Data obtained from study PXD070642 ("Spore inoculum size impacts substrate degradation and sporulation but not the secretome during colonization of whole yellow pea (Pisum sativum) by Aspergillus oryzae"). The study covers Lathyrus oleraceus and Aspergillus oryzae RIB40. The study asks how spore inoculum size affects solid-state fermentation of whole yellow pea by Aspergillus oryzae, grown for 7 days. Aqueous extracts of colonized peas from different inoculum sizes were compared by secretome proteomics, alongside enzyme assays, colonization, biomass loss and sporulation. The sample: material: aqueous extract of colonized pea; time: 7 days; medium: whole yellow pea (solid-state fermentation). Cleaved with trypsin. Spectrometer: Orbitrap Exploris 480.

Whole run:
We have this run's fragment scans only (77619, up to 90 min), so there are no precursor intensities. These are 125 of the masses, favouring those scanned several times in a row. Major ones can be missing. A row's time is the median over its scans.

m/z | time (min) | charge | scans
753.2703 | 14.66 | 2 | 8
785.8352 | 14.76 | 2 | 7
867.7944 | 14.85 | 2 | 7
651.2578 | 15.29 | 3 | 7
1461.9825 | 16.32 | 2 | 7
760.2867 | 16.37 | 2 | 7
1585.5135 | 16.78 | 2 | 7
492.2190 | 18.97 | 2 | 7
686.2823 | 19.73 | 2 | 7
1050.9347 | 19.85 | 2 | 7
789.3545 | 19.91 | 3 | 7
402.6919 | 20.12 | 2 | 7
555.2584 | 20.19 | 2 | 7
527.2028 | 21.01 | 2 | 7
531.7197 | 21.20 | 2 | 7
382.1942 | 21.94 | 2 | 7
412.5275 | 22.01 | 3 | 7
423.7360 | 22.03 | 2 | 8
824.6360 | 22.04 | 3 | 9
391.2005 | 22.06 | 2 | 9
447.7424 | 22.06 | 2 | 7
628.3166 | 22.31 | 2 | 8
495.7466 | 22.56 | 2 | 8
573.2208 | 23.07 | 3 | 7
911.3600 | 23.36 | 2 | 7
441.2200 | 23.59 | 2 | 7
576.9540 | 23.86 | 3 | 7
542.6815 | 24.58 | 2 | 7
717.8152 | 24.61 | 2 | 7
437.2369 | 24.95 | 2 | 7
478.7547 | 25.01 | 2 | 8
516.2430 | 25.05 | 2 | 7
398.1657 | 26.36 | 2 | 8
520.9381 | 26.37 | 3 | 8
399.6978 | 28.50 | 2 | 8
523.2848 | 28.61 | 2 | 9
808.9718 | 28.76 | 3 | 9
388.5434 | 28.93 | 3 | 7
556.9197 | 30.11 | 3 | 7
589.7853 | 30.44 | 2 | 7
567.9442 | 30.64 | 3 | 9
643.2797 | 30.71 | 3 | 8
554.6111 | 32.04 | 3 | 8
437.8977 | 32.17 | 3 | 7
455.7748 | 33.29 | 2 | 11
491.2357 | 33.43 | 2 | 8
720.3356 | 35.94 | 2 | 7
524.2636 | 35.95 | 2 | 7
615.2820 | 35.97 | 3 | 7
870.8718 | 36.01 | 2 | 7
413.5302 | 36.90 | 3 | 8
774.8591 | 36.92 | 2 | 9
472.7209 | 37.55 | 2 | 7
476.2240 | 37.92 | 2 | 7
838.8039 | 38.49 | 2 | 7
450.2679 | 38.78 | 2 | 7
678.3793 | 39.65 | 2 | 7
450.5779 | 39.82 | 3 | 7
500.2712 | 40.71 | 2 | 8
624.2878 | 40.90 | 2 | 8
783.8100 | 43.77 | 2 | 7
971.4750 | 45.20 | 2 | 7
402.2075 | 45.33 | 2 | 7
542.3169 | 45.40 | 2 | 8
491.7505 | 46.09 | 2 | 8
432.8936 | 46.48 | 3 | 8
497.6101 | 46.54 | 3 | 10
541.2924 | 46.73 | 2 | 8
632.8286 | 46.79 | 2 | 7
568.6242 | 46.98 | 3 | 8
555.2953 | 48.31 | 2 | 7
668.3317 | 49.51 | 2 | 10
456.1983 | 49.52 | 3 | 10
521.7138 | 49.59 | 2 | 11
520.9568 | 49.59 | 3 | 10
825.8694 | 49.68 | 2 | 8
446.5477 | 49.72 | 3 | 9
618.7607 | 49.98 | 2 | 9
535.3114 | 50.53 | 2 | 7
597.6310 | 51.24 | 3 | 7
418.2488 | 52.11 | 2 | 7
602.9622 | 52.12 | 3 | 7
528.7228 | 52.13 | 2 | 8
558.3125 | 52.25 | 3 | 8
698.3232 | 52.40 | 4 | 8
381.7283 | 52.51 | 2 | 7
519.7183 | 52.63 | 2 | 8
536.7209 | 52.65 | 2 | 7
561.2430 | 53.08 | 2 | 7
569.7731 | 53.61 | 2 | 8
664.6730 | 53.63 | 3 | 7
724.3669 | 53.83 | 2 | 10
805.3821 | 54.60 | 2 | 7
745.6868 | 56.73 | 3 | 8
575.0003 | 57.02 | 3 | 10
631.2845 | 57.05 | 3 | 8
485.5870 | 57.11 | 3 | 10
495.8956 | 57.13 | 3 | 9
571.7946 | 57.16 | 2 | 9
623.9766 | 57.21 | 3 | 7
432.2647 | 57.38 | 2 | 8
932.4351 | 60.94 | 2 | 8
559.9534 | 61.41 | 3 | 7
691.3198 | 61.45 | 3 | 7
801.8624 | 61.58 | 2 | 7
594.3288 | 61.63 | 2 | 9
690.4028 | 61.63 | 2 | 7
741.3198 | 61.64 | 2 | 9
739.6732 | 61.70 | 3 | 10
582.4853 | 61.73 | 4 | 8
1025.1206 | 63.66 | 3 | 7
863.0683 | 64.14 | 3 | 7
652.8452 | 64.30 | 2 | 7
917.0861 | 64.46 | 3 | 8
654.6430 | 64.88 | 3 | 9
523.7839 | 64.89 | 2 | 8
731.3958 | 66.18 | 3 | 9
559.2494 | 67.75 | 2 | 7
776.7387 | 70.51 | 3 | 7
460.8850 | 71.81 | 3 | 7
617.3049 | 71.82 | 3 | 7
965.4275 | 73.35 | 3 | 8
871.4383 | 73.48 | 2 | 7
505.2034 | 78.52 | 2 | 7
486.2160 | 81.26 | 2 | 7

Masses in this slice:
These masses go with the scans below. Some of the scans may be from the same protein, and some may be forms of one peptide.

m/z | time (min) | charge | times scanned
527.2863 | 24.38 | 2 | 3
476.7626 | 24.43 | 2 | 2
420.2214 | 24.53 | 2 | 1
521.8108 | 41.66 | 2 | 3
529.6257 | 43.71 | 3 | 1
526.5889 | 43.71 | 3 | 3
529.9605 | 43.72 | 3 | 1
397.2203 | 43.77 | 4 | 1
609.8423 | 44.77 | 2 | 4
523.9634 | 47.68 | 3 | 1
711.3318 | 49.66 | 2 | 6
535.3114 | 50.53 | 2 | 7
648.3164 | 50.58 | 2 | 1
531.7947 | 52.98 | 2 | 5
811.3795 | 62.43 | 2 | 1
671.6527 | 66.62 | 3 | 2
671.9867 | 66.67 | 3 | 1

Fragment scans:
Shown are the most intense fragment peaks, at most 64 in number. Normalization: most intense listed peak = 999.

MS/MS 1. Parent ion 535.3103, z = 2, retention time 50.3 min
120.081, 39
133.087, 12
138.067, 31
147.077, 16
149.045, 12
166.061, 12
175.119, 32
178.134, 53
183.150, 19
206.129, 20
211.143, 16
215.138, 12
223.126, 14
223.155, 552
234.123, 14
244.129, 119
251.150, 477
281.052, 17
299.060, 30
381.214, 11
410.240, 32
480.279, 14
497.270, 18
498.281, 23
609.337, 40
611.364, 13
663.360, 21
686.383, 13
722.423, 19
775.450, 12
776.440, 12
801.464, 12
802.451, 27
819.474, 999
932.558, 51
Suggested sequence: HLPITSVFR (prob. 0.99)
Interpreted peaks: 120.081 is imm. F; 175.119 is y1; 183.150 is internal LP-CO; 211.143 is internal LP; 215.138 is internal IT; 223.155 is a2; 251.150 is b2; 410.240 is y7++; 609.337 is y5; 722.423 is y6; 801.464 is y7-H2O; 802.451 is y7-NH3; 819.474 is y7; 932.558 is y8

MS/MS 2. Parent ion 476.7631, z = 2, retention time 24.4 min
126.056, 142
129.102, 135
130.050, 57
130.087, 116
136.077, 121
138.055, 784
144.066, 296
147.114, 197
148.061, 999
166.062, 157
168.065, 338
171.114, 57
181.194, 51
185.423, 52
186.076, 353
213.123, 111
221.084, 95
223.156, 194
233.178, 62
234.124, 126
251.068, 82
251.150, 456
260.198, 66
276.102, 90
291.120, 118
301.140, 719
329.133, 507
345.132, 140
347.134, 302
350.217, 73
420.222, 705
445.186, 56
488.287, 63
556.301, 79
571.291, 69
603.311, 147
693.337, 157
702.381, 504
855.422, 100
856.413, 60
Suggested sequence: LHVDNNLK (prob. 0.99)
Interpreted peaks: 129.102 is y1-H2O; 130.087 is y1-NH3; 147.114 is y1; 223.156 is a2; 251.150 is b2; 260.198 is y2; 350.217 is b3; 420.222 is y7++; 488.287 is y4; 603.311 is y5; 693.337 is b6; 702.381 is y6

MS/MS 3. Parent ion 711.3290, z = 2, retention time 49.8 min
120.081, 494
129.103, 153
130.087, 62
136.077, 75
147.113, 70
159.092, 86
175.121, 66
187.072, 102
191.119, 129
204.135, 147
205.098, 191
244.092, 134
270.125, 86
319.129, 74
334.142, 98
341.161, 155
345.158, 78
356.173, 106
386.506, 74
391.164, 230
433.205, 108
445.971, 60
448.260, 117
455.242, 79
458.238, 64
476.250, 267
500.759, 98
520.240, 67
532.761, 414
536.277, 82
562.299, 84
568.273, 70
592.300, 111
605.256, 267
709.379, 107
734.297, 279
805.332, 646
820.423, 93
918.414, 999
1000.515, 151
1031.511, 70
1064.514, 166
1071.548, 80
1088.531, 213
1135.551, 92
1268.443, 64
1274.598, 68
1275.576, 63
Suggested sequence: FGEGILAEGDEER (prob. 0.99)
Interpreted peaks: 120.081 is imm. F; 175.121 is y1; 187.072 is internal GE; 205.098 is b2; 244.092 is internal GEG; 334.142 is b3; 391.164 is b4; 433.205 is y3; 605.256 is y5; 734.297 is y6; 805.332 is y7; 918.414 is y8; 1031.511 is y9; 1088.531 is y10; 1274.598 is y12
Looks chimeric with: AFHVHQFGDNTNGC(+57.02)TSAGPHFNPFGK, charge 4, m/z 711.82; its peaks: 147.113 is y1; 204.135 is y2; 356.173 is b3; 448.260 is y4; 455.242 is b4; 562.299 is y5; 592.300 is b5; 1071.548 is y10

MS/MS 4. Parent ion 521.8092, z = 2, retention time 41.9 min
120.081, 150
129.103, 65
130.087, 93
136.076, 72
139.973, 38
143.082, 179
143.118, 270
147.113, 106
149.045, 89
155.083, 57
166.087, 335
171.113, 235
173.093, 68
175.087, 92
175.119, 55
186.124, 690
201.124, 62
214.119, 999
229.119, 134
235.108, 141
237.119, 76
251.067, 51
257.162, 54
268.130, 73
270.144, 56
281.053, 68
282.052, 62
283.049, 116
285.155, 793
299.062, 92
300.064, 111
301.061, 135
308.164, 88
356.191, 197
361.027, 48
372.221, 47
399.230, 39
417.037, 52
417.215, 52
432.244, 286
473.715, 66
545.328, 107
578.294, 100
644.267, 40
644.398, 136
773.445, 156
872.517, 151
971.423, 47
Suggested sequence: AVVEVLPSTK (prob. 0.99)
Interpreted peaks: 129.103 is y1-H2O; 130.087 is y1-NH3; 143.118 is a2; 147.113 is y1; 171.113 is b2; 399.230 is b4; 432.244 is y4; 545.328 is y5; 644.398 is y6; 773.445 is y7; 872.517 is y8

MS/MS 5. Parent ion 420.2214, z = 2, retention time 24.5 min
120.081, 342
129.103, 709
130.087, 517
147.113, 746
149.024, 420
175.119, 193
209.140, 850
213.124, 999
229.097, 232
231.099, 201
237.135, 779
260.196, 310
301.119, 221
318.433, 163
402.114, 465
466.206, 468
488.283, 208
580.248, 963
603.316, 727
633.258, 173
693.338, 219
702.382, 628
Relative to scan 2, this peptide measures about 113.08 Da lighter. Shared peaks include scan 2's y1, y2, y4, y5 and y6. Shifted by that mass: scan 2's b3 to 237.135 (b2 here), b6 to 580.248 (b5 here).
Suggested sequence: HVDNNLK (prob. 0.99)
Interpreted peaks: 129.103 is y1-H2O; 130.087 is y1-NH3; 147.113 is y1; 209.140 is a2; 237.135 is b2; 260.196 is y2; 466.206 is b4; 488.283 is y4; 580.248 is b5; 603.316 is y5; 693.338 is b6; 702.382 is y6

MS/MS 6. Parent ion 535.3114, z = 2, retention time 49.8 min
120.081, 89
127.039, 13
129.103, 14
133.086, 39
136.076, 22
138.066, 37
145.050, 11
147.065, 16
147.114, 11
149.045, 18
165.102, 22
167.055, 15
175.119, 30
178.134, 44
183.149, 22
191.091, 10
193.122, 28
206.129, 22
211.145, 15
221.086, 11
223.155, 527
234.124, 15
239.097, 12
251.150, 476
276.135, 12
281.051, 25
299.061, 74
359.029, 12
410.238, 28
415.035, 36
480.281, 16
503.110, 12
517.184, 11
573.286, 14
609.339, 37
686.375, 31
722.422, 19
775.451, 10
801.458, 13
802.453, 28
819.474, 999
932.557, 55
Same precursor as scan 1 and at about the same time. Shared peaks include scan 1's b2, y1, y5, y6, y7, y7++ and y8.
Suggested sequence: HLPITSVFR (prob. 0.99)
Interpreted peaks: 120.081 is imm. F; 175.119 is y1; 183.149 is internal LP-CO; 211.145 is internal LP; 223.155 is a2; 251.150 is b2; 410.238 is y7++; 609.339 is y5; 722.422 is y6; 801.458 is y7-H2O; 802.453 is y7-NH3; 819.474 is y7; 932.557 is y8

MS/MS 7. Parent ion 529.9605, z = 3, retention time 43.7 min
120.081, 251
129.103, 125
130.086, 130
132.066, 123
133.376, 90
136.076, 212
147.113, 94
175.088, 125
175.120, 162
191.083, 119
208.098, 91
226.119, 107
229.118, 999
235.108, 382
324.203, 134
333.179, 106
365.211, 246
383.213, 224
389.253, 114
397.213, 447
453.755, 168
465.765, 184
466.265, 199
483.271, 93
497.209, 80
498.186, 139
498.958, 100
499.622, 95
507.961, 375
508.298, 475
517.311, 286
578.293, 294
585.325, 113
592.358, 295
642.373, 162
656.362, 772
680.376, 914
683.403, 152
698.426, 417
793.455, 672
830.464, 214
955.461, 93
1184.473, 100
Suggested sequence: M(+15.99)RPALAHLYQLTR selected as M+2 (prob. 0.98)
Interpreted peaks: 136.076 is imm. Y; 175.120 is y1; 389.253 is y3; 397.213 is b7++; 453.755 is b8++; 465.765 is y7++; 466.265 is y7++ isotope; 507.961 is p-CH4SO+++; 508.298 is p-CH4SO+++ isotope; 517.311 is y4; 585.325 is b5; 592.358 is b6-CH4SO; 656.362 is b6; 680.376 is y5; 793.455 is y6

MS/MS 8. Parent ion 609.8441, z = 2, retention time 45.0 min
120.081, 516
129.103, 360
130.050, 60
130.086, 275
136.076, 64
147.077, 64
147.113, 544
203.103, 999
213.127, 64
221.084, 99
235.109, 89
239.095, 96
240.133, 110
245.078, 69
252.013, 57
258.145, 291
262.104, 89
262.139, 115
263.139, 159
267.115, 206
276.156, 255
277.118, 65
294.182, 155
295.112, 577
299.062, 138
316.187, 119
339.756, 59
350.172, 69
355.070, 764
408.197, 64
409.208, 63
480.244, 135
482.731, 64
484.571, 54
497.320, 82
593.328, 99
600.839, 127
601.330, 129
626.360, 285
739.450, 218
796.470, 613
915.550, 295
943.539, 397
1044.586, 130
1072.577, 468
Suggested sequence: RQIVELGFEK (prob. 0.99)
Interpreted peaks: 120.081 is imm. F; 129.103 is y1-H2O; 130.086 is y1-NH3; 147.113 is y1; 258.145 is y2-H2O; 276.156 is y2; 277.118 is internal FE; 480.244 is y4; 497.320 is b4; 593.328 is y5; 600.839 is p-H2O++; 601.330 is p-NH3++; 626.360 is b5; 739.450 is b6; 796.470 is b7; 943.539 is b8; 1044.586 is y9-H2O; 1072.577 is b9

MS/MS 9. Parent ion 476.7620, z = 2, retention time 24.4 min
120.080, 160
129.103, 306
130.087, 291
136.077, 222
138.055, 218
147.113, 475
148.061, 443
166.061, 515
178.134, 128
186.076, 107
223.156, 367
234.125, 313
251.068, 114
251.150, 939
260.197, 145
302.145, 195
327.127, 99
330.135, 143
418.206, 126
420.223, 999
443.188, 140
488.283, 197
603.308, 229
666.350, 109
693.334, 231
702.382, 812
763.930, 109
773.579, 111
Same precursor as scan 2 and at about the same time. Shared peaks include scan 2's b2, b6, y1, y2, y4, y5, y6 and y7++.
Suggested sequence: LHVDNNLK (prob. 0.99)
Interpreted peaks: 129.103 is y1-H2O; 130.087 is y1-NH3; 147.113 is y1; 223.156 is a2; 251.150 is b2; 260.197 is y2; 420.223 is y7++; 443.188 is internal VDNN; 488.283 is y4; 603.308 is y5; 693.334 is b6; 702.382 is y6

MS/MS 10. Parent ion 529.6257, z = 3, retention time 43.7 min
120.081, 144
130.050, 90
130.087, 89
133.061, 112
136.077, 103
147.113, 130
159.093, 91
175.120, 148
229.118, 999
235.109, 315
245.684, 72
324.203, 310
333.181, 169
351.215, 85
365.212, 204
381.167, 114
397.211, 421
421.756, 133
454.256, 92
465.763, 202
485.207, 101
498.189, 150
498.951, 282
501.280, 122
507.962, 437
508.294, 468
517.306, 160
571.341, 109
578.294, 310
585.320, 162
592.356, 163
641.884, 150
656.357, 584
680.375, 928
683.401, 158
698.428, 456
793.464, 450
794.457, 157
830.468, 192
Suggested sequence: M(+15.99)RPALAHLYQLTR selected as M+1 (prob. 0.98)
Interpreted peaks: 136.077 is imm. Y; 175.120 is y1; 397.211 is b7++; 465.763 is y7++; 501.280 is y8++; 507.962 is p-CH4SO+++; 508.294 is p-CH4SO+++ isotope; 517.306 is y4; 585.320 is b5; 592.356 is b6-CH4SO; 656.357 is b6; 680.375 is y5; 793.464 is y6

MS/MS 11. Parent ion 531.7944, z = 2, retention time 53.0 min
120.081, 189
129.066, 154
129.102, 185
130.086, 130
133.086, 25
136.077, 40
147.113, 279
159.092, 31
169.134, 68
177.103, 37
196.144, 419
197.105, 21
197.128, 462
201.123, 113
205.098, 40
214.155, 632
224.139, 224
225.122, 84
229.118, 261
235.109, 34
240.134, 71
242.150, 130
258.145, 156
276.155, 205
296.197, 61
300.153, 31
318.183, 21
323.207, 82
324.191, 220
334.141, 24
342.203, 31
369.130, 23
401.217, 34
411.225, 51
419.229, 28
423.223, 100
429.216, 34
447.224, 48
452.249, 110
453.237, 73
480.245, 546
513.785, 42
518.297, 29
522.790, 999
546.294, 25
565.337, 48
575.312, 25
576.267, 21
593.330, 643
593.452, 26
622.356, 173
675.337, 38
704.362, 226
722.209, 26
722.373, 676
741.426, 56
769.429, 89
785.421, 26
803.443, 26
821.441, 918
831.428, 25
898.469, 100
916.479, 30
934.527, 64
Relative to scan 8, the neutral mass is about 156.10 Da lighter. Recurring here: that scan's y1, y2, y4 and y5. Moved by the same mass: scan 8's b9 to 916.479 (b8 here).
Suggested sequence: QIVELGFEK (prob. 0.99)
Interpreted peaks: 120.081 is imm. F; 129.102 is y1-H2O; 130.086 is y1-NH3; 147.113 is y1; 177.103 is internal GF-CO; 201.123 is internal VE-CO; 205.098 is internal GF; 214.155 is a2; 224.139 is b2-H2O; 225.122 is b2-NH3; 229.118 is internal VE; 242.150 is b2; 258.145 is y2-H2O; 276.155 is y2; 300.153 is internal ELG; 318.183 is internal LGF; 323.207 is b3-H2O; 324.191 is b3-NH3; 334.141 is internal GFE; 342.203 is internal IVE; 411.225 is y7++; 423.223 is y3; 447.224 is internal ELGF; 452.249 is b4-H2O; 453.237 is b4-NH3; 480.245 is y4; 522.790 is p-H2O++; 565.337 is b5-H2O; 593.330 is y5; 622.356 is b6-H2O; 704.362 is y6-H2O; 722.373 is y6; 769.429 is b7-H2O; 821.441 is y7; 898.469 is b8-H2O; 916.479 is b8; 934.527 is y8

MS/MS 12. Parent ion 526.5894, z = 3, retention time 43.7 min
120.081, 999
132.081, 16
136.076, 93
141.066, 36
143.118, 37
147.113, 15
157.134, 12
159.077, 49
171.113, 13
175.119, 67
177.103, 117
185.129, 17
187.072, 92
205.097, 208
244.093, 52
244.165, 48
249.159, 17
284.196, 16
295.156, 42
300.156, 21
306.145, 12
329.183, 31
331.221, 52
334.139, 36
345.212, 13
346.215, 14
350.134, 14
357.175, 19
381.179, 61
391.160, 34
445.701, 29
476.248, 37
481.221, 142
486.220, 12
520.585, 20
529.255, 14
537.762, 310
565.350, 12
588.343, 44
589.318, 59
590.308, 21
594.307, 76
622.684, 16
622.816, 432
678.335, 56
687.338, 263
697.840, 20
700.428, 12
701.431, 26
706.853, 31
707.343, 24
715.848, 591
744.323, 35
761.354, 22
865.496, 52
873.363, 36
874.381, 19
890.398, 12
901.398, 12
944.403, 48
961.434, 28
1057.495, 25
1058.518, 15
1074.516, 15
Relative to scan 3, the neutral mass is about 156.10 Da heavier. The peaks in common include scan 3's b2, b3, b4 and y1. Shifted by that mass: that scan's y5 to 761.354 (y6 here), y6 to 890.398 (y7 here), y7 to 961.434 (y8 here), y8 to 1074.516 (y9 here).
Suggested sequence: FGEGILAEGDEERR (prob. 0.99)
Interpreted peaks: 120.081 is imm. F; 143.118 is internal GI-CO; 157.134 is internal LA-CO; 159.077 is internal GE-CO; 171.113 is internal GI; 175.119 is y1; 177.103 is a2; 185.129 is internal LA; 187.072 is internal GE; 205.097 is b2; 244.093 is internal GEG; 284.196 is internal GIL; 295.156 is y4++; 300.156 is internal EGI; 306.145 is a3; 331.221 is y2; 334.139 is b3; 357.175 is internal GEGI; 381.179 is y6++; 391.160 is b4; 445.701 is y7++; 481.221 is y8++; 520.585 is p-H2O+++; 529.255 is y9-NH3++; 537.762 is y9++; 594.307 is y10++; 622.816 is y11++; 678.335 is y12-H2O++; 687.338 is y12++; 707.343 is y13-NH3++; 715.848 is y13++; 744.323 is y6-NH3; 761.354 is y6; 873.363 is y7-NH3; 890.398 is y7; 944.403 is y8-NH3; 961.434 is y8; 1057.495 is y9-NH3; 1074.516 is y9

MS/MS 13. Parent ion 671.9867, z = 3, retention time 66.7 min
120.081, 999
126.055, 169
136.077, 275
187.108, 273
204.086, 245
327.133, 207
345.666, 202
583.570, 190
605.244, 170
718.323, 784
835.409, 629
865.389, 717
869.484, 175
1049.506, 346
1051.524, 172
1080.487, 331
Suggested sequence: M(+15.99)DRDALFVDVSTELEEK selected as M+1 (prob. 0.90)
Interpreted peaks: 120.081 is imm. F; 187.108 is internal VS; 605.244 is b5; 718.323 is b6; 835.409 is y7; 865.389 is b7; 1049.506 is y9

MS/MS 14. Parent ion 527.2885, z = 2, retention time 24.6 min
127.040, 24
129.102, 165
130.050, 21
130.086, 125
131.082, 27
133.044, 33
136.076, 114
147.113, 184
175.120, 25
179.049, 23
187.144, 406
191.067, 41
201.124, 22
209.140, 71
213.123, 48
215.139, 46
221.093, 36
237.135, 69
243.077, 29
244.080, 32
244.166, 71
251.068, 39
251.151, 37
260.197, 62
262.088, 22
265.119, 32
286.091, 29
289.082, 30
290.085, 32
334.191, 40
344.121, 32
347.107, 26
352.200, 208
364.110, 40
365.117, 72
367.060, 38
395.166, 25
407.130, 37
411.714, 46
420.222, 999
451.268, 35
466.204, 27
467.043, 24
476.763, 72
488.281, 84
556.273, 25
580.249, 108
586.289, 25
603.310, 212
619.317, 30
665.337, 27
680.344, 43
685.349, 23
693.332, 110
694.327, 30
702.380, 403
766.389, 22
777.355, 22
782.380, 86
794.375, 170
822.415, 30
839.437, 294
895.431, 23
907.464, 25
Compared with scan 2, this peptide measures about 101.05 Da heavier. Recurring here: scan 2's y1, y2, y4, y5, y6 and y7++. Moved by the same mass: scan 2's b2 to 352.200 (b3 here), b3 to 451.268 (b4 here), b6 to 794.375 (b7 here).
Suggested sequence: TLHVDNNLK (prob. 0.99)
Interpreted peaks: 129.102 is y1-H2O; 130.086 is y1-NH3; 147.113 is y1; 187.144 is a2; 209.140 is internal HV-CO; 215.139 is b2; 237.135 is internal HV; 251.151 is internal LH; 260.197 is y2; 334.191 is b3-H2O; 344.121 is internal DNN; 352.200 is b3; 411.714 is y7-NH3++; 420.222 is y7++; 451.268 is b4; 466.204 is internal HVDN; 476.763 is y8++; 488.281 is y4; 586.289 is y5-NH3; 603.310 is y5; 680.344 is b6; 685.349 is y6-NH3; 702.380 is y6; 766.389 is a7; 777.355 is b7-NH3; 794.375 is b7; 822.415 is y7-NH3; 839.437 is y7; 907.464 is b8

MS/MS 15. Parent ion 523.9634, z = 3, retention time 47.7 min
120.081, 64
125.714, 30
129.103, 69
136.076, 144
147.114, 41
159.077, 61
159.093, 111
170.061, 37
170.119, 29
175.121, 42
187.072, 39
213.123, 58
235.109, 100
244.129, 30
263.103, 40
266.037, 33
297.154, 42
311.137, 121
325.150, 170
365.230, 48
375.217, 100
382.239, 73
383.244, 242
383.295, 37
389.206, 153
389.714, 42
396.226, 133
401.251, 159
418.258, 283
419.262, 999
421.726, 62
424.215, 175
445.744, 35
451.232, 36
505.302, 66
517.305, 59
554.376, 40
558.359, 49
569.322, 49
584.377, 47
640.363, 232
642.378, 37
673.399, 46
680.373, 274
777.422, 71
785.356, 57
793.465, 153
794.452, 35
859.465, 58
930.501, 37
Suggested sequence: MRPALAHLYQLTR (prob. 0.98)
Interpreted peaks: 136.076 is imm. Y; 175.121 is y1; 389.206 is b7++; 517.305 is y4; 569.322 is b5; 640.363 is b6; 680.373 is y5; 777.422 is b7; 793.465 is y6; 930.501 is y7

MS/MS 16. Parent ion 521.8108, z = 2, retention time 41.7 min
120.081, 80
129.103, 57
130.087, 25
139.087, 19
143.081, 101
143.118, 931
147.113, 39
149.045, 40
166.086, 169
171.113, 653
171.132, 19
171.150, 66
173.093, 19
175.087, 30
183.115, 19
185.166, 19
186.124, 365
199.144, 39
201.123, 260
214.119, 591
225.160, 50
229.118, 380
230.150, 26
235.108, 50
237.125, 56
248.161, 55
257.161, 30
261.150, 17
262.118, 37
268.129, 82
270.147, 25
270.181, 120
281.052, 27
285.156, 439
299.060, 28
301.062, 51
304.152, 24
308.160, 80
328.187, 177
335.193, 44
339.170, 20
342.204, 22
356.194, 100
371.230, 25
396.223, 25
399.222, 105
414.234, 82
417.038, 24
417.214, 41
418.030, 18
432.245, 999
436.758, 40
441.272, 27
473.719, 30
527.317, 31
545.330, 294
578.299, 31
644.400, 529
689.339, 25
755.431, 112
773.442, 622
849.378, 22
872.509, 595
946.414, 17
The same precursor as scan 4 and at about the same time. Shared peaks include that scan's b2, b4, y1, y4, y5, y6, y7 and y8.
Suggested sequence: AVVEVLPSTK (prob. 0.99)
Interpreted peaks: 129.103 is y1-H2O; 130.087 is y1-NH3; 143.118 is a2; 147.113 is y1; 171.113 is b2; 171.150 is internal VV-CO; 199.144 is internal VV; 201.123 is internal VE-CO; 229.118 is internal VE; 230.150 is y2-H2O; 248.161 is y2; 270.181 is b3; 328.187 is internal VVE; 335.193 is y3; 342.204 is internal EVL; 371.230 is a4; 399.222 is b4; 414.234 is y4-H2O; 432.245 is y4; 436.758 is y8++; 441.272 is internal VEVL; 527.317 is y5-H2O; 545.330 is y5; 644.400 is y6; 755.431 is y7-H2O; 773.442 is y7; 872.509 is y8

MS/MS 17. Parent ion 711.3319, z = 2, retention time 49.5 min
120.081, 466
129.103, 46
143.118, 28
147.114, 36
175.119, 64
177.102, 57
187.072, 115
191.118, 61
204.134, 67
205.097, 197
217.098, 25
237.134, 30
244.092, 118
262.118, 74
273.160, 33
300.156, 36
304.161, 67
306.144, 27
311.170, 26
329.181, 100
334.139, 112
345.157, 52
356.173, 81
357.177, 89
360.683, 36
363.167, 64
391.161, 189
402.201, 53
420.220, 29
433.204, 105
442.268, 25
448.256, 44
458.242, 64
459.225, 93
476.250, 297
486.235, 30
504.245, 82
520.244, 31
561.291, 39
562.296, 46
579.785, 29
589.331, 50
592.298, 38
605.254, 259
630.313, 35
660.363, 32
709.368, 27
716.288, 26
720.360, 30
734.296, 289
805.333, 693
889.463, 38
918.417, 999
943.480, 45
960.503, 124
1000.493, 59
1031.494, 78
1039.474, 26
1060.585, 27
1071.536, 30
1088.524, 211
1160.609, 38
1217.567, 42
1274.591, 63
Same precursor as scan 3 and at about the same time. Shared peaks include that scan's y3, y5, y6, y7, y8, y9, y10 and y12.
Suggested sequence: FGEGILAEGDEER (prob. 0.99)
Interpreted peaks: 120.081 is imm. F; 175.119 is y1; 177.102 is a2; 187.072 is internal GE; 205.097 is b2; 244.092 is internal GEG; 300.156 is internal EGI; 304.161 is y2; 306.144 is a3; 334.139 is b3; 357.177 is internal GEGI; 363.167 is a4; 391.161 is b4; 433.204 is y3; 476.250 is a5; 486.235 is b5-H2O; 504.245 is b5; 605.254 is y5; 716.288 is y6-H2O; 734.296 is y6; 805.333 is y7; 918.417 is y8; 1031.494 is y9; 1088.524 is y10; 1217.567 is y11; 1274.591 is y12
Looks chimeric with: AFHVHQFGDNTNGC(+57.02)TSAGPHFNPFGK, charge 4, m/z 711.82; its peaks: 147.114 is y1; 204.134 is y2; 356.173 is b3; 448.256 is y4; 562.296 is y5; 592.298 is b5; 709.368 is y6; 720.360 is b6; 943.480 is y8; 1039.474 is b9; 1071.536 is y10

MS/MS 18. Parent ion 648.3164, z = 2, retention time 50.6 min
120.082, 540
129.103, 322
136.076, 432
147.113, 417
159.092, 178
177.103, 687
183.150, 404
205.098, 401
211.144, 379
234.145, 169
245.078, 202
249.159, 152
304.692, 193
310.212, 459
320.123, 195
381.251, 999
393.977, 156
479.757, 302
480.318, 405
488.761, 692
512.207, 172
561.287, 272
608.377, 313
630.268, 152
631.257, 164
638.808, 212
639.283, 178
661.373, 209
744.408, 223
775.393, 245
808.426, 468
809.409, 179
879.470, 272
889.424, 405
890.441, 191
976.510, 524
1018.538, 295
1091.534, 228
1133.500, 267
Suggested sequence: GFDPATSTWVSK (prob. 0.99)
Interpreted peaks: 120.082 is imm. F; 129.103 is y1-H2O; 147.113 is y1; 159.092 is imm. W; 177.103 is a2; 205.098 is b2; 234.145 is y2; 320.123 is b3; 479.757 is y9-H2O++; 488.761 is y9++; 808.426 is y7; 879.470 is y8; 976.510 is y9; 1091.534 is y10

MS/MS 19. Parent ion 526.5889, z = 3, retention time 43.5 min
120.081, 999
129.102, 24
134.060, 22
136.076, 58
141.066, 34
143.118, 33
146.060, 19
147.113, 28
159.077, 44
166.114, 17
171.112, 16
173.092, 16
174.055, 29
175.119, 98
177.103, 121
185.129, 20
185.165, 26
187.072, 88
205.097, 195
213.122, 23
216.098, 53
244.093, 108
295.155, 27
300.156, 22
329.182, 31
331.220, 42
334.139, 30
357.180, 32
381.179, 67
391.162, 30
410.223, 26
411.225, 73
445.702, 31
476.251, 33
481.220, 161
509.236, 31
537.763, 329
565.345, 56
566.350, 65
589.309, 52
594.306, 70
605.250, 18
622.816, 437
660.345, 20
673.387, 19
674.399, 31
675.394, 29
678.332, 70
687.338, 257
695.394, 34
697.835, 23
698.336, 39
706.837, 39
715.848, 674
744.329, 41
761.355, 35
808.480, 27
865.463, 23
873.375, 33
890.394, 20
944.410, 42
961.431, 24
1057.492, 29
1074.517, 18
Same precursor as scan 12 and at about the same time. Recurring here: that scan's y8, y8++, y9, y9++, y10++, y11++, y12++ and y13++.
Suggested sequence: FGEGILAEGDEERR (prob. 0.99)
Interpreted peaks: 120.081 is imm. F; 143.118 is internal GI-CO; 159.077 is internal GE-CO; 166.114 is y2++; 171.112 is internal GI; 175.119 is y1; 177.103 is a2; 185.129 is internal LA; 187.072 is internal GE; 205.097 is b2; 244.093 is internal GEG; 295.155 is y4++; 300.156 is internal EGI; 331.220 is y2; 334.139 is b3; 357.180 is internal GEGI; 381.179 is y6++; 391.162 is b4; 445.702 is y7++; 481.220 is y8++; 537.763 is y9++; 589.309 is y4; 594.306 is y10++; 622.816 is y11++; 678.332 is y12-H2O++; 687.338 is y12++; 706.837 is y13-H2O++; 715.848 is y13++; 744.329 is y6-NH3; 761.355 is y6; 873.375 is y7-NH3; 890.394 is y7; 944.410 is y8-NH3; 961.431 is y8; 1057.492 is y9-NH3; 1074.517 is y9

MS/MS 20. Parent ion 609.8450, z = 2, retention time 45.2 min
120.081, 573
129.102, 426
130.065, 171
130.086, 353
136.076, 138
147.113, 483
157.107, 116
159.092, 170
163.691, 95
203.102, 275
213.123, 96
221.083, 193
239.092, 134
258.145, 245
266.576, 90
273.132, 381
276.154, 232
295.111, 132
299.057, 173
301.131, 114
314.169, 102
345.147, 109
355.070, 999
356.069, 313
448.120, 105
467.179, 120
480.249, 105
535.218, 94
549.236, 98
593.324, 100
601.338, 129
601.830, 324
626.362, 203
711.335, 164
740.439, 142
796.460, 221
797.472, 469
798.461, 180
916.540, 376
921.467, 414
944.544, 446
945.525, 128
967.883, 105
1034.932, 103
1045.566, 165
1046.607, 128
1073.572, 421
The same precursor as scan 8 and at about the same time. The peaks in common include scan 8's b5, b7, y1, y2, y4 and y5.
Suggested sequence: RQIVELGFEK (prob. 0.99)
Interpreted peaks: 120.081 is imm. F; 129.102 is y1-H2O; 130.086 is y1-NH3; 147.113 is y1; 258.145 is y2-H2O; 276.154 is y2; 480.249 is y4; 593.324 is y5; 601.338 is p-NH3++; 626.362 is b5; 796.460 is b7; 1045.566 is y9-NH3

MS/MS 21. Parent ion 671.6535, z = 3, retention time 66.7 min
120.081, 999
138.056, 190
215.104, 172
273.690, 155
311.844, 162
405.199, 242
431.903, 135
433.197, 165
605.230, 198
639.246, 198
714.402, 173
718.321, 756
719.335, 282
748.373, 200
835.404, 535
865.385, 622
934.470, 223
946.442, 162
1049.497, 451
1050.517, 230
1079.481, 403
Suggested sequence: M(+15.99)DRDALFVDVSTELEEK (prob. 0.99)
Interpreted peaks: 120.081 is imm. F; 215.104 is internal VD; 405.199 is y3; 433.197 is b7++; 605.230 is b5; 718.321 is b6; 748.373 is y6; 835.404 is y7; 865.385 is b7; 934.470 is y8; 946.442 is b8-H2O; 1049.497 is y9; 1079.481 is b9

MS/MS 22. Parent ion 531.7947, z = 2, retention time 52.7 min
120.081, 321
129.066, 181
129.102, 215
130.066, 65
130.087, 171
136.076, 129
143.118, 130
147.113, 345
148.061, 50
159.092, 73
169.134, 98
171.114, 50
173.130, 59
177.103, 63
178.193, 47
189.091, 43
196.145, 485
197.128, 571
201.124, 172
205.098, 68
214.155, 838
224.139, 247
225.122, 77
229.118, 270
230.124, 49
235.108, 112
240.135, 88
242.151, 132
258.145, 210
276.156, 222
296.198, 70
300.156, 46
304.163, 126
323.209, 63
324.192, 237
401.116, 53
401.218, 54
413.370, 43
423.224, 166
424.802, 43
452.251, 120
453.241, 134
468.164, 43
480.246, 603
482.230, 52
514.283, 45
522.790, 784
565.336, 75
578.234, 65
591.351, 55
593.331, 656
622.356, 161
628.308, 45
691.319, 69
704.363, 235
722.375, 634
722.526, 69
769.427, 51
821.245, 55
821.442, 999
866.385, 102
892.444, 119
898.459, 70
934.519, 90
The same precursor as scan 11 and at about the same time. Shared peaks include scan 11's y1, y2, y3, y4, y5, y6, y7 and y8.
Suggested sequence: QIVELGFEK (prob. 0.99)
Interpreted peaks: 120.081 is imm. F; 129.102 is y1-H2O; 130.087 is y1-NH3; 143.118 is internal LG-CO; 147.113 is y1; 171.114 is internal LG; 177.103 is internal GF-CO; 201.124 is internal VE-CO; 205.098 is internal GF; 214.155 is a2; 224.139 is b2-H2O; 225.122 is b2-NH3; 229.118 is internal VE; 242.151 is b2; 258.145 is y2-H2O; 276.156 is y2; 300.156 is internal ELG; 323.209 is b3-H2O; 324.192 is b3-NH3; 423.224 is y3; 452.251 is b4-H2O; 480.246 is y4; 522.790 is p-H2O++; 565.336 is b5-H2O; 593.331 is y5; 622.356 is b6-H2O; 704.363 is y6-H2O; 722.375 is y6; 769.427 is b7-H2O; 821.442 is y7; 934.519 is y8

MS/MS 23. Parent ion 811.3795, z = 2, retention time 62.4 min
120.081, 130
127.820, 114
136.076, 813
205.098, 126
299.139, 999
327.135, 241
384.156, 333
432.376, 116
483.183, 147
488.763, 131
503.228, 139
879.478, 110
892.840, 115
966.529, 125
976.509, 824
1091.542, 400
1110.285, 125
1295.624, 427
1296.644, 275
Relative to scan 18, this peptide measures about 326.13 Da heavier. The peaks in common include that scan's y9, y9++ and y10.
Suggested sequence: YYGFDPATSTWVSK (prob. 0.90)
Interpreted peaks: 120.081 is imm. F; 136.076 is imm. Y; 205.098 is internal GF; 299.139 is a2; 327.135 is b2; 384.156 is b3; 488.763 is y9++; 976.509 is y9; 1091.542 is y10; 1295.624 is y12

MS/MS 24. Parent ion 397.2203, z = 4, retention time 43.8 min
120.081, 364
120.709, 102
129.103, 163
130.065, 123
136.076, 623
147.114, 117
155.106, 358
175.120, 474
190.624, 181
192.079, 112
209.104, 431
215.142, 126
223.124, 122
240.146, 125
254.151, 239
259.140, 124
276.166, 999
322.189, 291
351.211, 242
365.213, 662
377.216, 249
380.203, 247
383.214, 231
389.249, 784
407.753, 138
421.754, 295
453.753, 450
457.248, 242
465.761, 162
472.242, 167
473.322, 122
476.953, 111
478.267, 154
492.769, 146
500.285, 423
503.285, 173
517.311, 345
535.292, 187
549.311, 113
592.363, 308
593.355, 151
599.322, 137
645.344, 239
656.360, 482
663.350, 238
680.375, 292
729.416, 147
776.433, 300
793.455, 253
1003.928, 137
Relative to scan 15, the neutral mass is about 15.98 Da heavier. Shared peaks include that scan's y1, y4, y5 and y6. Moved by the same mass: scan 15's b6 to 656.360.
Suggested sequence: M(+15.99)RPALAHLYQLTR (prob. 0.99)
Interpreted peaks: 136.076 is imm. Y; 175.120 is y1; 209.104 is internal AH; 215.142 is internal LT; 240.146 is b2-CH4SO; 259.140 is y2-NH3; 276.166 is y2; 322.189 is internal LAH; 389.249 is y3; 453.753 is b8++; 457.248 is y7-NH3++; 465.761 is y7++; 472.242 is b4; 492.769 is y8-NH3++; 500.285 is y4-NH3; 517.311 is y4; 535.292 is b9++; 549.311 is y9-NH3++; 592.363 is b6-CH4SO; 599.322 is b10++; 656.360 is b6; 663.350 is y5-NH3; 680.375 is y5; 729.416 is b7-CH4SO; 776.433 is y6-NH3; 793.455 is y6

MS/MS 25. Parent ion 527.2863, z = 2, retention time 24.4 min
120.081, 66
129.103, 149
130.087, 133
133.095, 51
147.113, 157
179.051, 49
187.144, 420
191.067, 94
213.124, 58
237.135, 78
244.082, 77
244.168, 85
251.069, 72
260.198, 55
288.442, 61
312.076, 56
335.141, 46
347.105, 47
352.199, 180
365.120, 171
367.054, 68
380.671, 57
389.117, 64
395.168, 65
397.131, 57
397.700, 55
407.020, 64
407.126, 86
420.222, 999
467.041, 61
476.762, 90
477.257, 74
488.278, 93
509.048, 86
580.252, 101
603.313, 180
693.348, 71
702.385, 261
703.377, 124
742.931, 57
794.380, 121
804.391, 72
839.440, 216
Same precursor as scan 14 and at about the same time. Shared peaks include that scan's y1, y2, y4, y5, y6, y7, y7++ and y8++.
Suggested sequence: TLHVDNNLK (prob. 0.99)
Interpreted peaks: 129.103 is y1-H2O; 130.087 is y1-NH3; 147.113 is y1; 187.144 is a2; 237.135 is internal HV; 260.198 is y2; 352.199 is b3; 397.700 is b7++; 420.222 is y7++; 476.762 is y8++; 488.278 is y4; 603.313 is y5; 702.385 is y6; 794.380 is b7; 839.440 is y7

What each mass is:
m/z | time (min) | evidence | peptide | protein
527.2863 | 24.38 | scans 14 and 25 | TLHVDNNLK | DNA, SC001 (Q2UNN7)
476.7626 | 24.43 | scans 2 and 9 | LHVDNNLK | DNA, SC001 (Q2UNN7)
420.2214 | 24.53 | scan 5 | HVDNNLK | DNA, SC001 (Q2UNN7)
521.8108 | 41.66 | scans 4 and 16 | AVVEVLPSTK | DNA, SC001 (Q2UNN7)
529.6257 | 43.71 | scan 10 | M(+15.99)RPALAHLYQLTR selected as M+1 | DNA, SC001 (Q2UNN7)
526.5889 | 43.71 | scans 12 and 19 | FGEGILAEGDEERR | DNA, SC001 (Q2UNN7)
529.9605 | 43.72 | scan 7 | M(+15.99)RPALAHLYQLTR selected as M+2 | DNA, SC001 (Q2UNN7)
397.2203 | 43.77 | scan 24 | M(+15.99)RPALAHLYQLTR | DNA, SC001 (Q2UNN7)
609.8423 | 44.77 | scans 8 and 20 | RQIVELGFEK | DNA, SC001 (Q2UNN7)
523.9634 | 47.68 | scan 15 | MRPALAHLYQLTR | DNA, SC001 (Q2UNN7)
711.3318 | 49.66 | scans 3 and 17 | FGEGILAEGDEER | DNA, SC001 (Q2UNN7)
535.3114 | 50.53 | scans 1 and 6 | HLPITSVFR | DNA, SC001 (Q2UNN7)
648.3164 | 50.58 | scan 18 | GFDPATSTWVSK | DNA, SC001 (Q2UNN7)
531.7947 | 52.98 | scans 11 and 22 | QIVELGFEK | DNA, SC001 (Q2UNN7)
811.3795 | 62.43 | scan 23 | YYGFDPATSTWVSK | DNA, SC001 (Q2UNN7)
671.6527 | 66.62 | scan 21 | M(+15.99)DRDALFVDVSTELEEK | DNA, SC001 (Q2UNN7)
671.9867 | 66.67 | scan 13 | M(+15.99)DRDALFVDVSTELEEK selected as M+1 | DNA, SC001 (Q2UNN7)

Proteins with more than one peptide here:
- Scans 1, 2, 3, 4, 5, 6, 7, 8, 9, 10, 11, 12, 13, 14, 15, 16, 17, 18, 19, 20, 21, 22, 23, 24 and 25: 13 peptides of DNA, SC001 (AO090001000291, Q2UNN7). These scans cover residues 32-45, 84-96, 153-161, 169-185, 238-246, 298-320 and 331-340 of its 343 residues.